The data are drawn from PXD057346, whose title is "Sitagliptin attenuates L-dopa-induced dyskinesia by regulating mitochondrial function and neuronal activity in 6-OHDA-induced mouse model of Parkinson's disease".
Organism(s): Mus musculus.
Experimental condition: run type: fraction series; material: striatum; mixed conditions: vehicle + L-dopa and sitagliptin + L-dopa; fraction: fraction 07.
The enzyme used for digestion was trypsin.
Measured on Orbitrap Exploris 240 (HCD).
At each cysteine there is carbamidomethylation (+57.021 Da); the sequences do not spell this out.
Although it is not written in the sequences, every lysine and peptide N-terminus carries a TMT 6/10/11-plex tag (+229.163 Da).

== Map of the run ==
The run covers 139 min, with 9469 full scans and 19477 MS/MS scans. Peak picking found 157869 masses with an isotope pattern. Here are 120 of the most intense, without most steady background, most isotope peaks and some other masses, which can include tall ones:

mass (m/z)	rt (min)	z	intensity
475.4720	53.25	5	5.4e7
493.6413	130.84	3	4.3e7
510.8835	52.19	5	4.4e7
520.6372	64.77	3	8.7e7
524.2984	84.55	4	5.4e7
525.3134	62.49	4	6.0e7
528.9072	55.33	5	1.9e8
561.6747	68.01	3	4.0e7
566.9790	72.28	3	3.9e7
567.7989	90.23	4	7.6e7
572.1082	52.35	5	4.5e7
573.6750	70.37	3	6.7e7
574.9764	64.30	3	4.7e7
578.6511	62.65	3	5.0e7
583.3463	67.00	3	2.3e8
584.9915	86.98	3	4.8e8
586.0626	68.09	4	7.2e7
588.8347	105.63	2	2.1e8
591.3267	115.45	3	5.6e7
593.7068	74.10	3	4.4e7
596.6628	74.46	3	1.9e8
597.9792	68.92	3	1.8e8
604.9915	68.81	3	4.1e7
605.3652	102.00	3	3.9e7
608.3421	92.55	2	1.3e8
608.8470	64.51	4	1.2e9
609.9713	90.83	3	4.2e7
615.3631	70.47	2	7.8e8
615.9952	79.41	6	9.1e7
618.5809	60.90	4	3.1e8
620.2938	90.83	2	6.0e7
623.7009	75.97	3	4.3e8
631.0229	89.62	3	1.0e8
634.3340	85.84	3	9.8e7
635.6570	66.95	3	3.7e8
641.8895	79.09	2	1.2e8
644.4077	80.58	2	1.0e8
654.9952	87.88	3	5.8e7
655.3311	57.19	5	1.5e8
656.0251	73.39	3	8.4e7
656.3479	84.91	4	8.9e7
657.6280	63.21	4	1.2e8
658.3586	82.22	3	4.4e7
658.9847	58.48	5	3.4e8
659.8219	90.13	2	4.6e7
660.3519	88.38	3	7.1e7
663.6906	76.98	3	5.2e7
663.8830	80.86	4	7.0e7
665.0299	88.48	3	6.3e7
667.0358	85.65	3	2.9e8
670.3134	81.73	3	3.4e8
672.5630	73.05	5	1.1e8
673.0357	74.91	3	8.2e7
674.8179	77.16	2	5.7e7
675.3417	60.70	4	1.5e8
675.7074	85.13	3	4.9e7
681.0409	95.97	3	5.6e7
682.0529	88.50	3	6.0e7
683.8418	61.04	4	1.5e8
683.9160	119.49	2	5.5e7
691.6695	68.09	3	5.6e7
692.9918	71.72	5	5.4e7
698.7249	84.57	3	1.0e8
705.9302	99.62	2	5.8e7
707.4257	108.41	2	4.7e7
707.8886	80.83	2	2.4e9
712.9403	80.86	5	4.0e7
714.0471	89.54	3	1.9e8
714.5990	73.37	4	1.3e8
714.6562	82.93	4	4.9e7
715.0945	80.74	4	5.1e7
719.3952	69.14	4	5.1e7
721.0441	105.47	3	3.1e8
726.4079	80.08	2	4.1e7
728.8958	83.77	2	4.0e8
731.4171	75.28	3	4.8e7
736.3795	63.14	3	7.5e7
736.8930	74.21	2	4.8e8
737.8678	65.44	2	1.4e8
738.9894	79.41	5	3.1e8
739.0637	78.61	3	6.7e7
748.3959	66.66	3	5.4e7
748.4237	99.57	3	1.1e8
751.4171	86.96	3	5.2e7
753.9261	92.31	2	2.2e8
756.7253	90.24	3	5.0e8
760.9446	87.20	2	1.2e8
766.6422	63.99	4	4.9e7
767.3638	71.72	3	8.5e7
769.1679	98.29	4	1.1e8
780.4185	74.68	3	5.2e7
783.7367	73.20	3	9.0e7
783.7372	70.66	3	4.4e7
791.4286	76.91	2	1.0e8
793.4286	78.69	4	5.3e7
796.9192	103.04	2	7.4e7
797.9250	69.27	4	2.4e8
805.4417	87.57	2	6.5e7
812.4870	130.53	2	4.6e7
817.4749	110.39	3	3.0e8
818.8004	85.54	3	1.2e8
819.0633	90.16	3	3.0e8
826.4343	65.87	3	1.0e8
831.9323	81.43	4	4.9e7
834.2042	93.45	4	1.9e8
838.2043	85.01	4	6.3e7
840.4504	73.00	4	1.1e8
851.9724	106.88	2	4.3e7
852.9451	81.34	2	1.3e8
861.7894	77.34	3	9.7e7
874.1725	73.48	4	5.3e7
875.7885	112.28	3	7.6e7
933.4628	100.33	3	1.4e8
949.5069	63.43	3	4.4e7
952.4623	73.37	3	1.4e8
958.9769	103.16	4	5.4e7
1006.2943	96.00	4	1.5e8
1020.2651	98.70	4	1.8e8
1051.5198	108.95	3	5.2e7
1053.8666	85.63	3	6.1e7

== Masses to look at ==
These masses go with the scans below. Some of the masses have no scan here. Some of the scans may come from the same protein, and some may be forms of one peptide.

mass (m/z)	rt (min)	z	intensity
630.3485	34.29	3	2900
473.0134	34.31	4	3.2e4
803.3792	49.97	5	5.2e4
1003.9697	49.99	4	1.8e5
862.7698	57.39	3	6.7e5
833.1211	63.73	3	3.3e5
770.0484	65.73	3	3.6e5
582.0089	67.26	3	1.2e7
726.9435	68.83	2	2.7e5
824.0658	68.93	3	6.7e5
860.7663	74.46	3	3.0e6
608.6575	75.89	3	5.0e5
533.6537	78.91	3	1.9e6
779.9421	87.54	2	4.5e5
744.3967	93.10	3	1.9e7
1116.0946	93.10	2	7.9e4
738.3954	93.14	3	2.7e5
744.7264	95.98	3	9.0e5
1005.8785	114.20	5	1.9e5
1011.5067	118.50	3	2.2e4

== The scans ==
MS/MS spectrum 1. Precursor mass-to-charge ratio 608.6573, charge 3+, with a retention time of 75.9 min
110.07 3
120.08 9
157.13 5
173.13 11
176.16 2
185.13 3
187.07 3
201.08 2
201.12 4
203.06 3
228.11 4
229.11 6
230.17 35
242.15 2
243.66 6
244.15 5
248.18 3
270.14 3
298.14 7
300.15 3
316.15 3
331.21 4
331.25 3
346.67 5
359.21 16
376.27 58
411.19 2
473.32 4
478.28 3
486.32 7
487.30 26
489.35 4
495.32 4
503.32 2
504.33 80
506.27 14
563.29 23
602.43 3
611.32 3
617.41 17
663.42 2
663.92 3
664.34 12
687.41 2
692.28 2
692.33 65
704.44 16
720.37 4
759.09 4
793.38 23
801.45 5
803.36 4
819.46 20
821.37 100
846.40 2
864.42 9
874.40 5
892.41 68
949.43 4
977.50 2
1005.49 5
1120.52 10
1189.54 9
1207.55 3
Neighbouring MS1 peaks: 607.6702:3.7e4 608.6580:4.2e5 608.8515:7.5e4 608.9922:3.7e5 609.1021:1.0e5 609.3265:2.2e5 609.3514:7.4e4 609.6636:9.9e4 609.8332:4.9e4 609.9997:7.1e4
Call: EFGEEALN(deam)SLQK
Certainty: high
Protein: ADP-ribose pyrophosphatase, mitochondrial (Nudt9, Q8BVU5)
Fragment matches:
b5 821.37
y2 504.33
b6 892.41
b4 692.33
y1 376.27
whole tag 230.17
y2-NH3 487.30
b3 563.29
a5 793.38
y5 819.46
y3 617.41
y4 704.44
b1 359.21
b2 506.27
a4 664.34
SL-CO internal 173.13
b8 1120.52
b9-H2O 1189.54
immonium F 120.08
a6 864.42
LN(deam)S-H2O internal 298.14
y2-H2O 486.32
LN(deam) internal 229.11
b7 1005.49
y2-NH3^2 244.15
AL-CO internal 157.13
b6-H2O 874.40
y5-H2O 801.45
SL internal 201.12
b5-H2O 803.36
a1 331.21
AL internal 185.13
GE internal 187.07
a2 478.28
N(deam)S internal 203.06
b9 1207.55
ALN(deam) internal 300.15
LN(deam)S internal 316.15
EA internal 201.08
LQ internal 242.15
y4-NH3 687.41
a7 977.50

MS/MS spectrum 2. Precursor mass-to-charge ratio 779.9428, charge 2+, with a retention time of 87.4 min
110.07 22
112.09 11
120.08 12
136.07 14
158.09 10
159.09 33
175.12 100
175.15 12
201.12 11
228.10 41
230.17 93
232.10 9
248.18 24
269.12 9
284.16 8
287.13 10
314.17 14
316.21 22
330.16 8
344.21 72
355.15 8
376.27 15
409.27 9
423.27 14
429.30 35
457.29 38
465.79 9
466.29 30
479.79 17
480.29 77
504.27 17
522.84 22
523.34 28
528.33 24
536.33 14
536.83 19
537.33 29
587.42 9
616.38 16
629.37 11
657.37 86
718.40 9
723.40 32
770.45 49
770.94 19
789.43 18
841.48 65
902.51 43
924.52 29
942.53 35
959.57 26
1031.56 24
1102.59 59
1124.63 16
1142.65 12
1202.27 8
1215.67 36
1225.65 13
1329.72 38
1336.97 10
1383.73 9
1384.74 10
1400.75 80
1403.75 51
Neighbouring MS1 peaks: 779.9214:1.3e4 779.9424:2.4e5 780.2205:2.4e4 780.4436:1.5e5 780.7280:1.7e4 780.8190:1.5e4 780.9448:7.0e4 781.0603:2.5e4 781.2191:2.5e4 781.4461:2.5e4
Call: NIAELATLSLER
Certainty: high
Protein: DNA repair endonuclease XPF (Ercc4, Q9QZD4)
Fragment matches:
y1 175.12
whole tag 230.17
b4 657.37
b1 344.21
b6 841.48
y10 1102.59
b5 770.45
y8 902.51
b2 457.29
y11 1215.67
a2 429.30
b7 942.53
b7-H2O 924.52
b3 528.33
y9 1031.56
a1 316.21
precursor-H2O^2 770.94
y7 789.43
y4 504.27
b9-H2O 1124.63
IAE internal 314.17
b9 1142.65
a4 629.37
LS internal 201.12
immonium R-NH3 112.09
y2-NH3 287.13
y1-NH3 158.09
y6 718.40
SLE internal 330.16

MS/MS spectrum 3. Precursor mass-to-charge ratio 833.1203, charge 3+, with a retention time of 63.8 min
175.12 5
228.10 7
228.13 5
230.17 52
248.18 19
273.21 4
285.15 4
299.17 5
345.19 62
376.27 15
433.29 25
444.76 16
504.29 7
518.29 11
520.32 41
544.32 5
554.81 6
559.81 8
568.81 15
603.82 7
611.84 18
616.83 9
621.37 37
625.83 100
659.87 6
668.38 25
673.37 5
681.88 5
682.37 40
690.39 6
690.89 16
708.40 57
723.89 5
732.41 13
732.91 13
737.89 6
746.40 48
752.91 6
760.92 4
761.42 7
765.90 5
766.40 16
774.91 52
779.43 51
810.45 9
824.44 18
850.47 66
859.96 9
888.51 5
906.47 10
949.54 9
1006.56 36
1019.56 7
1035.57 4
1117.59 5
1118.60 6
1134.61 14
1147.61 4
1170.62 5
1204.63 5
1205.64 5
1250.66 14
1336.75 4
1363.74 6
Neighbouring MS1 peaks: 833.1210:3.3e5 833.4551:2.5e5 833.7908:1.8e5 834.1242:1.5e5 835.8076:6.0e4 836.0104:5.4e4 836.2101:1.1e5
Call: N(deam)KGEFTNLQGVAASTSGK
Certainty: high
Protein: Tripartite motif-containing protein 2 (Trim2, Q9ESN6)
Fragment matches:
b7^2 625.83
y7 850.47
b1 345.19
y5 708.40
b10^2 774.91
whole tag 230.17
y6 779.43
b9^2 746.40
y3 520.32
b8^2 682.37
y4 621.37
y9 1006.56
y2 433.29
b11^2 824.44
b4^2 444.76
b10-NH3^2 766.40
b6^2 568.81
y1 376.27
y10 1134.61
b7 1250.66
b5^2 518.29
y8 949.54
b7-H2O^2 616.83
b12^2 859.96
b6-H2O^2 559.81
y6-H2O 761.42
b9-NH3^2 737.89
b8 1363.74
y5-H2O 690.39
b6-H2O 1118.60
LQG internal 299.17
b4 888.51
b8-H2O^2 673.37
KGE internal 544.32
NL internal 228.13
b10-H2O^2 765.90
y10-NH3 1117.59
QGV internal 285.15
b5 1035.57

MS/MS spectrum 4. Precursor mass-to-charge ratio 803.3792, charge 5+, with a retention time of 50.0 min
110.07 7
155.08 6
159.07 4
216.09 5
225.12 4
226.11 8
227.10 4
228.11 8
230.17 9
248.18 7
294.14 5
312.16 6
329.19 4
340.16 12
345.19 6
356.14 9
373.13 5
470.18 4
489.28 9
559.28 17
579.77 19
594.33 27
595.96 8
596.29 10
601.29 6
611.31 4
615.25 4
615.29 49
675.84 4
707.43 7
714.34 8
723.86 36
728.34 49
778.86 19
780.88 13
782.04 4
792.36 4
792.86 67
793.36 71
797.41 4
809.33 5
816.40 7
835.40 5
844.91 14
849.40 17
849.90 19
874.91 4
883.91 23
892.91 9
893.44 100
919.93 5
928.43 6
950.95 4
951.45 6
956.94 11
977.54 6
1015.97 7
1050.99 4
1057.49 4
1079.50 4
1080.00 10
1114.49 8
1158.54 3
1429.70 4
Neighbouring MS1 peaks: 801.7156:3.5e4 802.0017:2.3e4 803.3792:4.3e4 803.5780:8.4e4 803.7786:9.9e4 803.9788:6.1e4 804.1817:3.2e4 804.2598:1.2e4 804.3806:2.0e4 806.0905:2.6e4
Call: DVDAGRGEEAPEELSAGAEDPGANPQEDVQRPPAPGR
Certainty: high
Protein: ATP-dependent RNA helicase DDX51 (Ddx51, Q6P9R1)
Fragment matches:
y17^2 893.44
b13^2 13C 793.36
b13^2 792.86
b10^2 615.29
b12^2 728.34
y13^2 723.86
y6 594.33
b15-H2O^2 883.91
b14^2 13C 849.90
b9^2 579.77
b14^2 849.40
b3 559.28
y16^2 844.91
y14^2 780.88
NPQ internal 340.16
b17^2 956.94
y17^3 13C 596.29
b15^2 892.91
y9^2 489.28
whole tag 230.17
PEE internal 356.14
PQ internal 226.11
b20^2 1114.49
y17^3 595.96
y15^2 816.40
b1 345.19
y18^2 13C 951.45
b16^2 928.43
PG internal 155.08
y3-NH3 312.16
y9 977.54
QED internal 373.13
SAG internal 216.09
y18^2 950.95
PQED internal 470.18
y20^2 1050.99
PE internal 227.10
y13-NH3 1429.70
SA internal 159.07
y21^2 1079.50
y11^2 611.31
y3 329.19
b9 1158.54

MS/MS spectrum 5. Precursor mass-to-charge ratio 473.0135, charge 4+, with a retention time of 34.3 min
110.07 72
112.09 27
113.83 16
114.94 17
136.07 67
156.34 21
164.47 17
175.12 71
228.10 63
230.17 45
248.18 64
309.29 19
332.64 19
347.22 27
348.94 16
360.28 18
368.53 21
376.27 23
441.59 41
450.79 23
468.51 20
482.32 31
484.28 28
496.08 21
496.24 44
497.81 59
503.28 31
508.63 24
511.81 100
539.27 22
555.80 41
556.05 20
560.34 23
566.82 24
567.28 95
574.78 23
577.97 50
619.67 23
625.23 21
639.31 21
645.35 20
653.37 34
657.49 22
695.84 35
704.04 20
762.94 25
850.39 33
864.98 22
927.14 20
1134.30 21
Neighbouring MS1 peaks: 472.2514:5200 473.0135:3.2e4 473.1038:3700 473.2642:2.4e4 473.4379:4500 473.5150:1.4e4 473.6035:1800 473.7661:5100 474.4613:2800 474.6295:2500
Call: LRLEAARPADAGTYR
Certainty: high
Protein: Immunoglobulin superfamily member 8 (Igsf8, Q8R366)
Fragment matches:
b7-NH3^2 511.81
y5 567.28
y1 175.12
immonium Y 136.07
whole tag 230.17
y4 496.24
b10^3 441.59
y13^2 695.84
b10-NH3^2 653.37
y8 850.39
b2-NH3 482.32
b12^3 484.28
immonium R-NH3 112.09
b7^3 347.22
b8-NH3^2 560.34
y11^2 574.78
y10^2 539.27
y12^2 639.31
precursor-H2O^4 468.51

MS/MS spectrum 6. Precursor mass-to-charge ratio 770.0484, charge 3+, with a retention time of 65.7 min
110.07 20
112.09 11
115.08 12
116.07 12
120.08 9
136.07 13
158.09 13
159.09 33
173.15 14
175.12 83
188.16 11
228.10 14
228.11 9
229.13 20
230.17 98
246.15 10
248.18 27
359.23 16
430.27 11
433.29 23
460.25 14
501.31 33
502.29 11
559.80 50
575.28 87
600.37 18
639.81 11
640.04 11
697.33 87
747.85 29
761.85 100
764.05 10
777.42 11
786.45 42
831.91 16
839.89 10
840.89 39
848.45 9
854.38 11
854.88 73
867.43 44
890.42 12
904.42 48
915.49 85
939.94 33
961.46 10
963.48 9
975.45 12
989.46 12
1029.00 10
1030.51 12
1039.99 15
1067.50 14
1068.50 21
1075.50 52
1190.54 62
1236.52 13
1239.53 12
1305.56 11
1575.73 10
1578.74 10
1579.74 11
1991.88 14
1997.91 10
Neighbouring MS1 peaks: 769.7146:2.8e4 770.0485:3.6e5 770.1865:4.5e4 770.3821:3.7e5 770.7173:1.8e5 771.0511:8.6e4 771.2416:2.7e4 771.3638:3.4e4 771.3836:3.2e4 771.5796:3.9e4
Call: TEDAKDCDEWVAAIAR
Certainty: high
Protein: Ras-specific guanine nucleotide-releasing factor 1 (Rasgrf1, P27671)
Fragment matches:
b9^2 761.85
whole tag 230.17
b3 575.28
b8^2 697.33
y8 915.49
y1 175.12
b10^2 854.88
y10 1190.54
b6^2 559.80
b11^2 904.42
y13^2 867.43
y7 786.45
immonium W 159.09
y5 501.31
b12^2 939.94
y2-NH3 229.13
y6 600.37
y12^2 831.91
y3 359.23
b2 460.25
y1-NH3 158.09
b13^2 975.45
y15^2 989.46
y9 1030.51
y4 430.27
b7^2 639.81
immonium R-NH3 112.09
y11 1305.56
b5^2 502.29
y2 246.15
precursor-H2O^3 764.05

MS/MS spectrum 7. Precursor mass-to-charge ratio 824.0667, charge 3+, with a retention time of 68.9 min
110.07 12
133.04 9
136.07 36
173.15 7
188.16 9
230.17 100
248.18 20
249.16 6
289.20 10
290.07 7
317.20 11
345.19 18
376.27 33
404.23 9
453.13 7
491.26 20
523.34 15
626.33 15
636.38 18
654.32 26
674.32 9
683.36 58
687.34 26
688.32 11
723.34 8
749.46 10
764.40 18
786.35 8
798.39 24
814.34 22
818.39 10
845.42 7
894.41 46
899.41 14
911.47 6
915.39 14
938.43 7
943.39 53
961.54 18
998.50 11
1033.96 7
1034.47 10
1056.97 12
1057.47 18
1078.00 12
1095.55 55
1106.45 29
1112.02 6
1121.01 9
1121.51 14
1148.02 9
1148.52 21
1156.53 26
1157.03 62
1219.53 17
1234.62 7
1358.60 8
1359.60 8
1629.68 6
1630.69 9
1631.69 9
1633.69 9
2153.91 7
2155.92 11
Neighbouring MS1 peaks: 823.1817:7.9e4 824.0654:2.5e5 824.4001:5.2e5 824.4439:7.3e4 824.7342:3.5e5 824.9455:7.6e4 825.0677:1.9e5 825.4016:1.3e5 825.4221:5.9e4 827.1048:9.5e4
Call: SSSYCEYLRPSIDCFK
Certainty: high
Protein: Patatin-like phospholipase domain-containing protein 6 (Pnpla6, Q3TRM4)
Fragment matches:
whole tag 230.17
y3 683.36
y7 1095.55
b6 943.39
b13^2 894.41
immonium Y 136.07
y1 376.27
b7 1106.45
b4 654.32
y4 798.39
b5 814.34
b3 491.26
y10^2 764.40
b8 1219.53
y8^2 626.33
y2 523.34
a6 915.39
b1 317.20
y6 998.50
b9^2 688.32
a1 289.20
precursor-NH3^3 818.39
immonium C(cam) 133.04
b2 404.23
b9-NH3 13C 1359.60
a5 786.35
b9-NH3 1358.60
y8-NH3 1234.62
YCE internal 453.13
CE internal 290.07
y5 911.47

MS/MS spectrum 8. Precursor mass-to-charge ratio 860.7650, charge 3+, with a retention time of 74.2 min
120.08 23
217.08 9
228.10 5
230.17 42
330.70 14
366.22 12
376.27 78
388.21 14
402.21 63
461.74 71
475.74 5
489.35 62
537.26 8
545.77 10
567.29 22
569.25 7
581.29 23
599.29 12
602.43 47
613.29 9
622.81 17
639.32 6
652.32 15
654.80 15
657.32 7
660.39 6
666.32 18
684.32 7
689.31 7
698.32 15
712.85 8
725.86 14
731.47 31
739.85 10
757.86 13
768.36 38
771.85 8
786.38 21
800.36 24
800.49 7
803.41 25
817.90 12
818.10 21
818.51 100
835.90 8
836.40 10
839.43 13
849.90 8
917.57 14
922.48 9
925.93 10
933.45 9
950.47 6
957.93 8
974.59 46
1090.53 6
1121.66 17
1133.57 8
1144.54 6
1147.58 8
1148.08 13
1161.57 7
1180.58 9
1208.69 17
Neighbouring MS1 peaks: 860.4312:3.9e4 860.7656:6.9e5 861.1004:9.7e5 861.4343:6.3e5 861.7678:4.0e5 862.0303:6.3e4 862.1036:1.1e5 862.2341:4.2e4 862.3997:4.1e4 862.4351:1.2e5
Call: TSRNDFM(ox)GAM(ox)SFGVSELLK
Certainty: high
Protein: Protein kinase C gamma type (Prkcg, P63318)
Fragment matches:
y5 818.51
y1 376.27
b5^2 402.21
y2 489.35
y3 602.43
y7 974.59
whole tag 230.17
y4 731.47
b5 803.41
immonium F 120.08
b5-NH3 786.38
y9 1208.69
y8 1121.66
y6 917.57
precursor-CH4SO^3 839.43
b9^2 613.29
b6-NH3 933.45
SE internal 217.08
a6 922.48
b9-CH4SO 1161.57
y5-H2O 800.49
b8-NH3^2 569.25
b8-CH4SO 1090.53
b6 950.47
b6^2 475.74

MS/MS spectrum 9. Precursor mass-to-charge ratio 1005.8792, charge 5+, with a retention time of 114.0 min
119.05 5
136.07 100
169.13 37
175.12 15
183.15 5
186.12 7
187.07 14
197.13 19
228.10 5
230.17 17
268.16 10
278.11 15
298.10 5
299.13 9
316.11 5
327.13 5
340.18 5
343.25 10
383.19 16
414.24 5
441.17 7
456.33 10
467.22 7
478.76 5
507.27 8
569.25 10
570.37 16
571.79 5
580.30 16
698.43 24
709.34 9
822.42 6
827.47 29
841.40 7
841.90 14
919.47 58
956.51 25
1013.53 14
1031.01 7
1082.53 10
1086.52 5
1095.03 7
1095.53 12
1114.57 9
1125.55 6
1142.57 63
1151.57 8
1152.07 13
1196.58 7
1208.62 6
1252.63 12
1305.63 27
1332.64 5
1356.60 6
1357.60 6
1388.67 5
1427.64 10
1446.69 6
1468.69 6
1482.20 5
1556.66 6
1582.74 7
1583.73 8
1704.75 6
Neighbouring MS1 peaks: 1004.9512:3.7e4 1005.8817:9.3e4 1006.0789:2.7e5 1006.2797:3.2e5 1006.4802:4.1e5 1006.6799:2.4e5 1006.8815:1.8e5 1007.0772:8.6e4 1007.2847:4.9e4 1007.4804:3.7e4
Call: LLNQEEGEYYNVPVADADNCSLLQKFEACNYPLELYER
Certainty: high
Protein: Protein kinase C gamma type (Prkcg, P63318)
Fragment matches:
immonium Y 136.07
b8 1142.57
y7 919.47
VP-CO internal 169.13
b5 827.47
b9 1305.63
b6 956.51
b4 698.43
VP internal 197.13
whole tag 230.17
b3 570.37
PVAD internal 383.19
y4 580.30
y1 175.12
YN internal 278.11
b7 1013.53
EG internal 187.07
y16^2 13C 1152.07
y15^2 13C 1095.53
y8 1082.53
PVADAD internal 569.25
b2 456.33
PVA internal 268.16
y11 1427.64
b1 343.25
YY-CO internal 299.13
a8 1114.57
y5 709.34
y16^2 1151.57
b11 13C 1583.73
y15^2 1095.03
y9 1196.58
b11 1582.74
YYN internal 441.17
y14^2 1031.01
y3 467.22
y10 13C 1357.60
y6 822.42
y10 1356.60
b10 1468.69
EEG-H2O internal 298.10
y15-NH3^2 1086.52
YY internal 327.13
PLE internal 340.18
EEG internal 316.11
y20^2 1388.67

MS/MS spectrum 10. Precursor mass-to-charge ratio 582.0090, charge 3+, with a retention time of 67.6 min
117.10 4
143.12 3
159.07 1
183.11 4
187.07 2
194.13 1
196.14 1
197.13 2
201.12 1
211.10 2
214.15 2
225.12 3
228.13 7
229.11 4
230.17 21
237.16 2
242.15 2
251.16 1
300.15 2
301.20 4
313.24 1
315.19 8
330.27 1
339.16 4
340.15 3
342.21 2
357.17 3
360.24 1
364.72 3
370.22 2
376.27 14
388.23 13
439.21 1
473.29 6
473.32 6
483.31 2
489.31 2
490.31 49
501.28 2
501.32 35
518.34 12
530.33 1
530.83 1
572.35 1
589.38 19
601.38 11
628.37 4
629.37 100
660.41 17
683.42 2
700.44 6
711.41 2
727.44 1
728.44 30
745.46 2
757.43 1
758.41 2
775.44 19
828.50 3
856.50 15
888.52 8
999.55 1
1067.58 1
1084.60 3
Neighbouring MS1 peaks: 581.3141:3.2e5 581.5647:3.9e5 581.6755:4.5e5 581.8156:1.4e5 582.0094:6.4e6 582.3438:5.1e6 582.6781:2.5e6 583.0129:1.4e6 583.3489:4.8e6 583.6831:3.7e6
Call: ASLQVQLDAVNK
Certainty: high
Protein: Tripartite motif-containing protein 2 (Trim2, Q9ESN6)
Fragment matches:
b4 629.37
y2 490.31
b3 501.32
b5 728.44
whole tag 230.17
y3 589.38
y5 775.44
y4 660.41
b6 856.50
y1 376.27
b2 388.23
a4 601.38
y6 888.52
QV internal 228.13
a5 700.44
a3 473.32
y2-NH3 473.29
LD internal 229.11
SL-H2O internal 183.11
b1 301.20
QLD internal 357.17
b8 1084.60
a6 828.50
b5-NH3 711.41
LDA internal 300.15
b3-H2O 483.31
LQ-CO internal 214.15
y5-NH3 758.41
LQ internal 242.15
b2-H2O 370.22
DA internal 187.07
y7-NH3 999.55
y3-NH3 572.35
DA-CO internal 159.07
y5-H2O 757.43
SL internal 201.12
b8-NH3 1067.58
a2 360.24

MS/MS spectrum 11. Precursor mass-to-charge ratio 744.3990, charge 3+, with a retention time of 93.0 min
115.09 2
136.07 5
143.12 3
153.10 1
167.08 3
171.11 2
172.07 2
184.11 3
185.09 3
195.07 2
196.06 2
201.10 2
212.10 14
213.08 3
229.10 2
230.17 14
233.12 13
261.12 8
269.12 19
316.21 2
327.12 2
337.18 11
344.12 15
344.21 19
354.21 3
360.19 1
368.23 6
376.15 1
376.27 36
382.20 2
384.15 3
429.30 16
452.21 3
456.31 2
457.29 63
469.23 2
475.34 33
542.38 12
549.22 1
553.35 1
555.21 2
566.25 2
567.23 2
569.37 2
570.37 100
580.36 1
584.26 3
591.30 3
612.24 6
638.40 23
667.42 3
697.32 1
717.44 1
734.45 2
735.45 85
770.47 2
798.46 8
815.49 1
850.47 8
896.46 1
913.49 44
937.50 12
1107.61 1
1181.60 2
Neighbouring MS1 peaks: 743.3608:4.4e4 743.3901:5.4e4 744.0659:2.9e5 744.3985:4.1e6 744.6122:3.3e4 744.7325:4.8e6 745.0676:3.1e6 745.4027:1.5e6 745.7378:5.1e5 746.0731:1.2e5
Call: NLIPMDPNGLSDPYVK
Certainty: high
Protein: Protein kinase C gamma type (Prkcg, P63318) (or a close relative)
Fragment matches:
b3 570.37
y4 735.45
b2 457.29
b6 913.49
y1 376.27
y2 475.34
y3 638.40
b1 344.21
PNG internal 269.12
a2 429.30
PMD internal 344.12
PN internal 212.10
whole tag 230.17
PY-CO internal 233.12
y6 937.50
a3 542.38
b5 798.46
PY internal 261.12
y5 850.47
y4^2 368.23
PMDPNG internal 612.24
immonium Y 136.07
DPNG internal 384.15
PNGLSD internal 584.26
DP-CO internal 185.09
DP internal 213.08
b4 667.42
GL-CO internal 143.12
PN-CO internal 184.11
b9 1181.60
PNGL internal 382.20
a5 770.47
PMDPN internal 555.21
PM-CO internal 201.10
GL internal 171.11
NG internal 172.07
DPN internal 327.12
a1 316.21
PM internal 229.10
PNGLS internal 469.23
b6-NH3 896.46
DPY internal 376.15
b3-NH3 553.35
y4-H2O 717.44
y8 1107.61
PYV internal 360.19

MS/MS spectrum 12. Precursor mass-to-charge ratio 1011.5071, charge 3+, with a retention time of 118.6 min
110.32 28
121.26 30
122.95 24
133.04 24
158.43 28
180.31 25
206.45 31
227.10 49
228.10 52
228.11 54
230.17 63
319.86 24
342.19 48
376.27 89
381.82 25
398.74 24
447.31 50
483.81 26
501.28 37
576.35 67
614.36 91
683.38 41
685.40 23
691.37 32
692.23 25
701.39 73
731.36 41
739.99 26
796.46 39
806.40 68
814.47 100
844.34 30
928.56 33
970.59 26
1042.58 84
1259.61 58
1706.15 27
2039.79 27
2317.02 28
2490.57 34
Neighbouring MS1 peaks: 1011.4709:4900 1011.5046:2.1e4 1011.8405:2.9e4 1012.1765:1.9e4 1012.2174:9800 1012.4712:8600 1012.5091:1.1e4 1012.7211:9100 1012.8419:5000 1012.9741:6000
Call: N(deam)GVISLIDCTLLDEPENLDDEAK
Certainty: fairly high
Protein: Ras-specific guanine nucleotide-releasing factor 1 (Rasgrf1, P27671)
Fragment matches:
b6 814.47
b4 614.36
y1 376.27
b8 1042.58
b5 701.39
y5 806.40
y3 576.35
whole tag 230.17
y9 1259.61
y2 447.31
EP internal 227.10
LID internal 342.19
b5-H2O 683.38
b6-H2O 796.46
b3 501.28
y4 691.37
immonium C(cam) 133.04

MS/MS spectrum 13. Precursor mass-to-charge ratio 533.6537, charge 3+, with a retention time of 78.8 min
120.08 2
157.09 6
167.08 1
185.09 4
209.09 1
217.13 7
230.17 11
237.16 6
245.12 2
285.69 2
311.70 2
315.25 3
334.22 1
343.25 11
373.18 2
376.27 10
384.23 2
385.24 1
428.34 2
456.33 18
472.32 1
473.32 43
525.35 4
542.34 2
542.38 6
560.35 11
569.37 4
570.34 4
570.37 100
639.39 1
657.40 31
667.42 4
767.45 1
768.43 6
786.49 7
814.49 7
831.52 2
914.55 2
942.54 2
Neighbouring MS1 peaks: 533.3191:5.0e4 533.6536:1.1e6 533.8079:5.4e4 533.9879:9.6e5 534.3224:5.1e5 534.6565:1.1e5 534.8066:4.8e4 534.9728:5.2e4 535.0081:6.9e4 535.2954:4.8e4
Call: LLNPFQPSPK
Certainty: high
Protein: B-cell lymphoma/leukemia 11B (Bcl11b, Q99PV8)
Fragment matches:
b3 570.37
y2 473.32
y4 657.40
b2 456.33
y3 560.35
b1 343.25
whole tag 230.17
y1 376.27
PF-CO internal 217.13
b5 814.49
a5 786.49
a3 542.38
y2^2 237.16
y5-NH3 768.43
PS-CO internal 157.09
b4 667.42
PS internal 185.09
a1 315.25
y3-H2O 542.34
PF internal 245.12
PFQ internal 373.18
immonium F 120.08
a2 428.34
a6 914.55
y5-H2O^2 384.23
b6 942.54
y4-H2O 639.39
PS-H2O internal 167.08
y5-H2O 767.45

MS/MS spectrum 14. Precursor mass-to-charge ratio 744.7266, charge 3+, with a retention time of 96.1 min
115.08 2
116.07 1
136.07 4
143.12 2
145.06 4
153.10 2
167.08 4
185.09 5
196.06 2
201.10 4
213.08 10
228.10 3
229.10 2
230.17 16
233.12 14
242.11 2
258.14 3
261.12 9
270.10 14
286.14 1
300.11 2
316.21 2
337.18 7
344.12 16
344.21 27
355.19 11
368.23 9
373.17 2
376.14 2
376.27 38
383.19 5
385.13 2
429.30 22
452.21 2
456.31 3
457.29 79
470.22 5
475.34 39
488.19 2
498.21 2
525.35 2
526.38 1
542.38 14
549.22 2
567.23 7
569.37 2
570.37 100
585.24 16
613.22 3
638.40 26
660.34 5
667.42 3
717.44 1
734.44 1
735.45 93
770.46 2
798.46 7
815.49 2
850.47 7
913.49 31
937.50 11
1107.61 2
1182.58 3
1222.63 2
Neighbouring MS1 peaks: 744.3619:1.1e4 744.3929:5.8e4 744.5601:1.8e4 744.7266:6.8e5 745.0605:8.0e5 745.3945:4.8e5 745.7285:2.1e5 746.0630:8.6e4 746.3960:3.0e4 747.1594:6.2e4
Against scan 11, this peptide measures about 0.98 Da heavier. The peaks in common include scan 11's y1, y2, y3, y4, y4^2, y5, y6 and y8. Moved by the same mass: scan 11's b9 to 1182.58.
Call: NLIPMDPN(deam)GLSDPYVK
Certainty: high
Protein: Protein kinase C gamma type (Prkcg, P63318) (or a close relative)
Fragment matches:
b3 570.37
y4 735.45
b2 457.29
y2 475.34
y1 376.27
b6 913.49
b1 344.21
y3 638.40
a2 429.30
PMD internal 344.12
whole tag 230.17
PN(deam)GLSD internal 585.24
PN(deam)G internal 270.10
PY-CO internal 233.12
a3 542.38
y6 937.50
DP internal 213.08
y4^2 368.23
PY internal 261.12
y5 850.47
b5 798.46
DP-CO internal 185.09
y10^2 660.34
PN(deam)GLS internal 470.22
PN(deam)GL internal 383.19
immonium Y 136.07
PM-CO internal 201.10
GLS internal 258.14
b9 1182.58
b4 667.42
PMDPN(deam)G internal 613.22
y8 1107.61
DPN(deam)G internal 385.13
a1 316.21
a5 770.46
DPY internal 376.14
SDP internal 300.11
PM internal 229.10
y9 1222.63
N(deam)GLS internal 373.17
y4-H2O 717.44
N(deam)GL internal 286.14

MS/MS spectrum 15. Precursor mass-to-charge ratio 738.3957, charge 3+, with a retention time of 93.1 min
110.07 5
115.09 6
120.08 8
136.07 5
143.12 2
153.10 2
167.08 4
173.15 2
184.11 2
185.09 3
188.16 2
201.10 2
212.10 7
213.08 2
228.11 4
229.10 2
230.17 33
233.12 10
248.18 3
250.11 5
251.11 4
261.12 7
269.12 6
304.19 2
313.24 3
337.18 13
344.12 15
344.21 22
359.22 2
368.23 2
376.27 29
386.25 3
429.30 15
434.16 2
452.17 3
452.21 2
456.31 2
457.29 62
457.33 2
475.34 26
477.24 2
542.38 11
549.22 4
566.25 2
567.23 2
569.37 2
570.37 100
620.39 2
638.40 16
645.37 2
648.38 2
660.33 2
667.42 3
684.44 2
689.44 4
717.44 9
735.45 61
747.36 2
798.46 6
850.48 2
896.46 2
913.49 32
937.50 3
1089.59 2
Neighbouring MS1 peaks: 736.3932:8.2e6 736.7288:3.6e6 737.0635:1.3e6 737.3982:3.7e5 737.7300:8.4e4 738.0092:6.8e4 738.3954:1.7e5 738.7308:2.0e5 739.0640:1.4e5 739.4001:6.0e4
Call: NLIPMDPNGLS(-h2o)DPYVK
Certainty: low
Protein: Protein kinase C gamma type (Prkcg, P63318) (or a close relative), if the peptide is right
Fragment matches:
b3 570.37
b2 457.29
y4 735.45
whole tag 230.17
b6 913.49
y1 376.27
y2 475.34
b1 344.21
y3 638.40
PMD internal 344.12
a2 429.30
a3 542.38
PY-CO internal 233.12
y4-H2O 717.44
PN internal 212.10
PY internal 261.12
b5 798.46
PNG internal 269.12
immonium Y 136.07
DP-CO internal 185.09
b4 667.42
y4^2 368.23
PN-CO internal 184.11
y3-H2O 620.39
PM-CO internal 201.10
y5 850.48
PNGLS(-h2o)D internal 566.25
DP internal 213.08
y8 1089.59
PM internal 229.10
y2-H2O 457.33
b6-NH3 896.46

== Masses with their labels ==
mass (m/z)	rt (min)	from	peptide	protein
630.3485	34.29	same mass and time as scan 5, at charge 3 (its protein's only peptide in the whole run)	LRLEAARPADAGTYR	Igsf8 (rests on one peptide)
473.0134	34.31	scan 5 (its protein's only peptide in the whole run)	LRLEAARPADAGTYR	Igsf8 (rests on one peptide)
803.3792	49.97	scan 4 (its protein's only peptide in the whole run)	DVDAGRGEEAPEELSAGAEDPGANPQEDVQRPPAPGR	Ddx51 (rests on one peptide)
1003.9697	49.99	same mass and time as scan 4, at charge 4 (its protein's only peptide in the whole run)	DVDAGRGEEAPEELSAGAEDPGANPQEDVQRPPAPGR	Ddx51 (rests on one peptide)
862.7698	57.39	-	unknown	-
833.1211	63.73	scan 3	N(deam)KGEFTNLQGVAASTSGK	Trim2
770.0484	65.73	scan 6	TEDAKDCDEWVAAIAR	Rasgrf1
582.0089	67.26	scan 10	ASLQVQLDAVNK	Trim2
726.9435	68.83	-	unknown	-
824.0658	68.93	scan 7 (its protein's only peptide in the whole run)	SSSYCEYLRPSIDCFK	Pnpla6 (rests on one peptide)
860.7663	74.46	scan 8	TSRNDFM(ox)GAM(ox)SFGVSELLK	Prkcg
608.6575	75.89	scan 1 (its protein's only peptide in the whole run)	EFGEEALN(deam)SLQK	Nudt9 (rests on one peptide)
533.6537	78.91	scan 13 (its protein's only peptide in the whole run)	LLNPFQPSPK	Bcl11b (rests on one peptide)
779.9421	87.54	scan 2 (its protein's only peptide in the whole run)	NIAELATLSLER	Ercc4 (rests on one peptide)
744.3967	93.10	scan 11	NLIPMDPNGLSDPYVK	Prkcg (or a close relative)
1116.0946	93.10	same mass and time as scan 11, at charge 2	NLIPMDPNGLSDPYVK	Prkcg (or a close relative)
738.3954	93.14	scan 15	NLIPMDPNGLS(-h2o)DPYVK (only a guess)	Prkcg (or a close relative), if the peptide is right
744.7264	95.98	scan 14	NLIPMDPN(deam)GLSDPYVK	Prkcg (or a close relative)
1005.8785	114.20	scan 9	LLNQEEGEYYNVPVADADNCSLLQKFEACNYPLELYER	Prkcg
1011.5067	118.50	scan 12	N(deam)GVISLIDCTLLDEPENLDDEAK	Rasgrf1

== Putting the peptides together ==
- Scans 3 and 10: 2 peptides of Tripartite motif-containing protein 2 (Trim2, Q9ESN6). These scans cover residues 163-174 and 482-499 of its 744 residues.
- Scans 6 and 12: 2 peptides of Ras-specific guanine nucleotide-releasing factor 1 (Rasgrf1, P27671). These scans cover residues 112-127 and 519-541 of its 1262 residues.
- Scans 8, 9, 11 and 14: 3 peptides of Protein kinase C gamma type (Prkcg, P63318). These scans cover residues 182-197, 250-268 and 277-314 of its 697 residues. 1 of the peptides could also come from a close relative. Scan 15 may belong here too.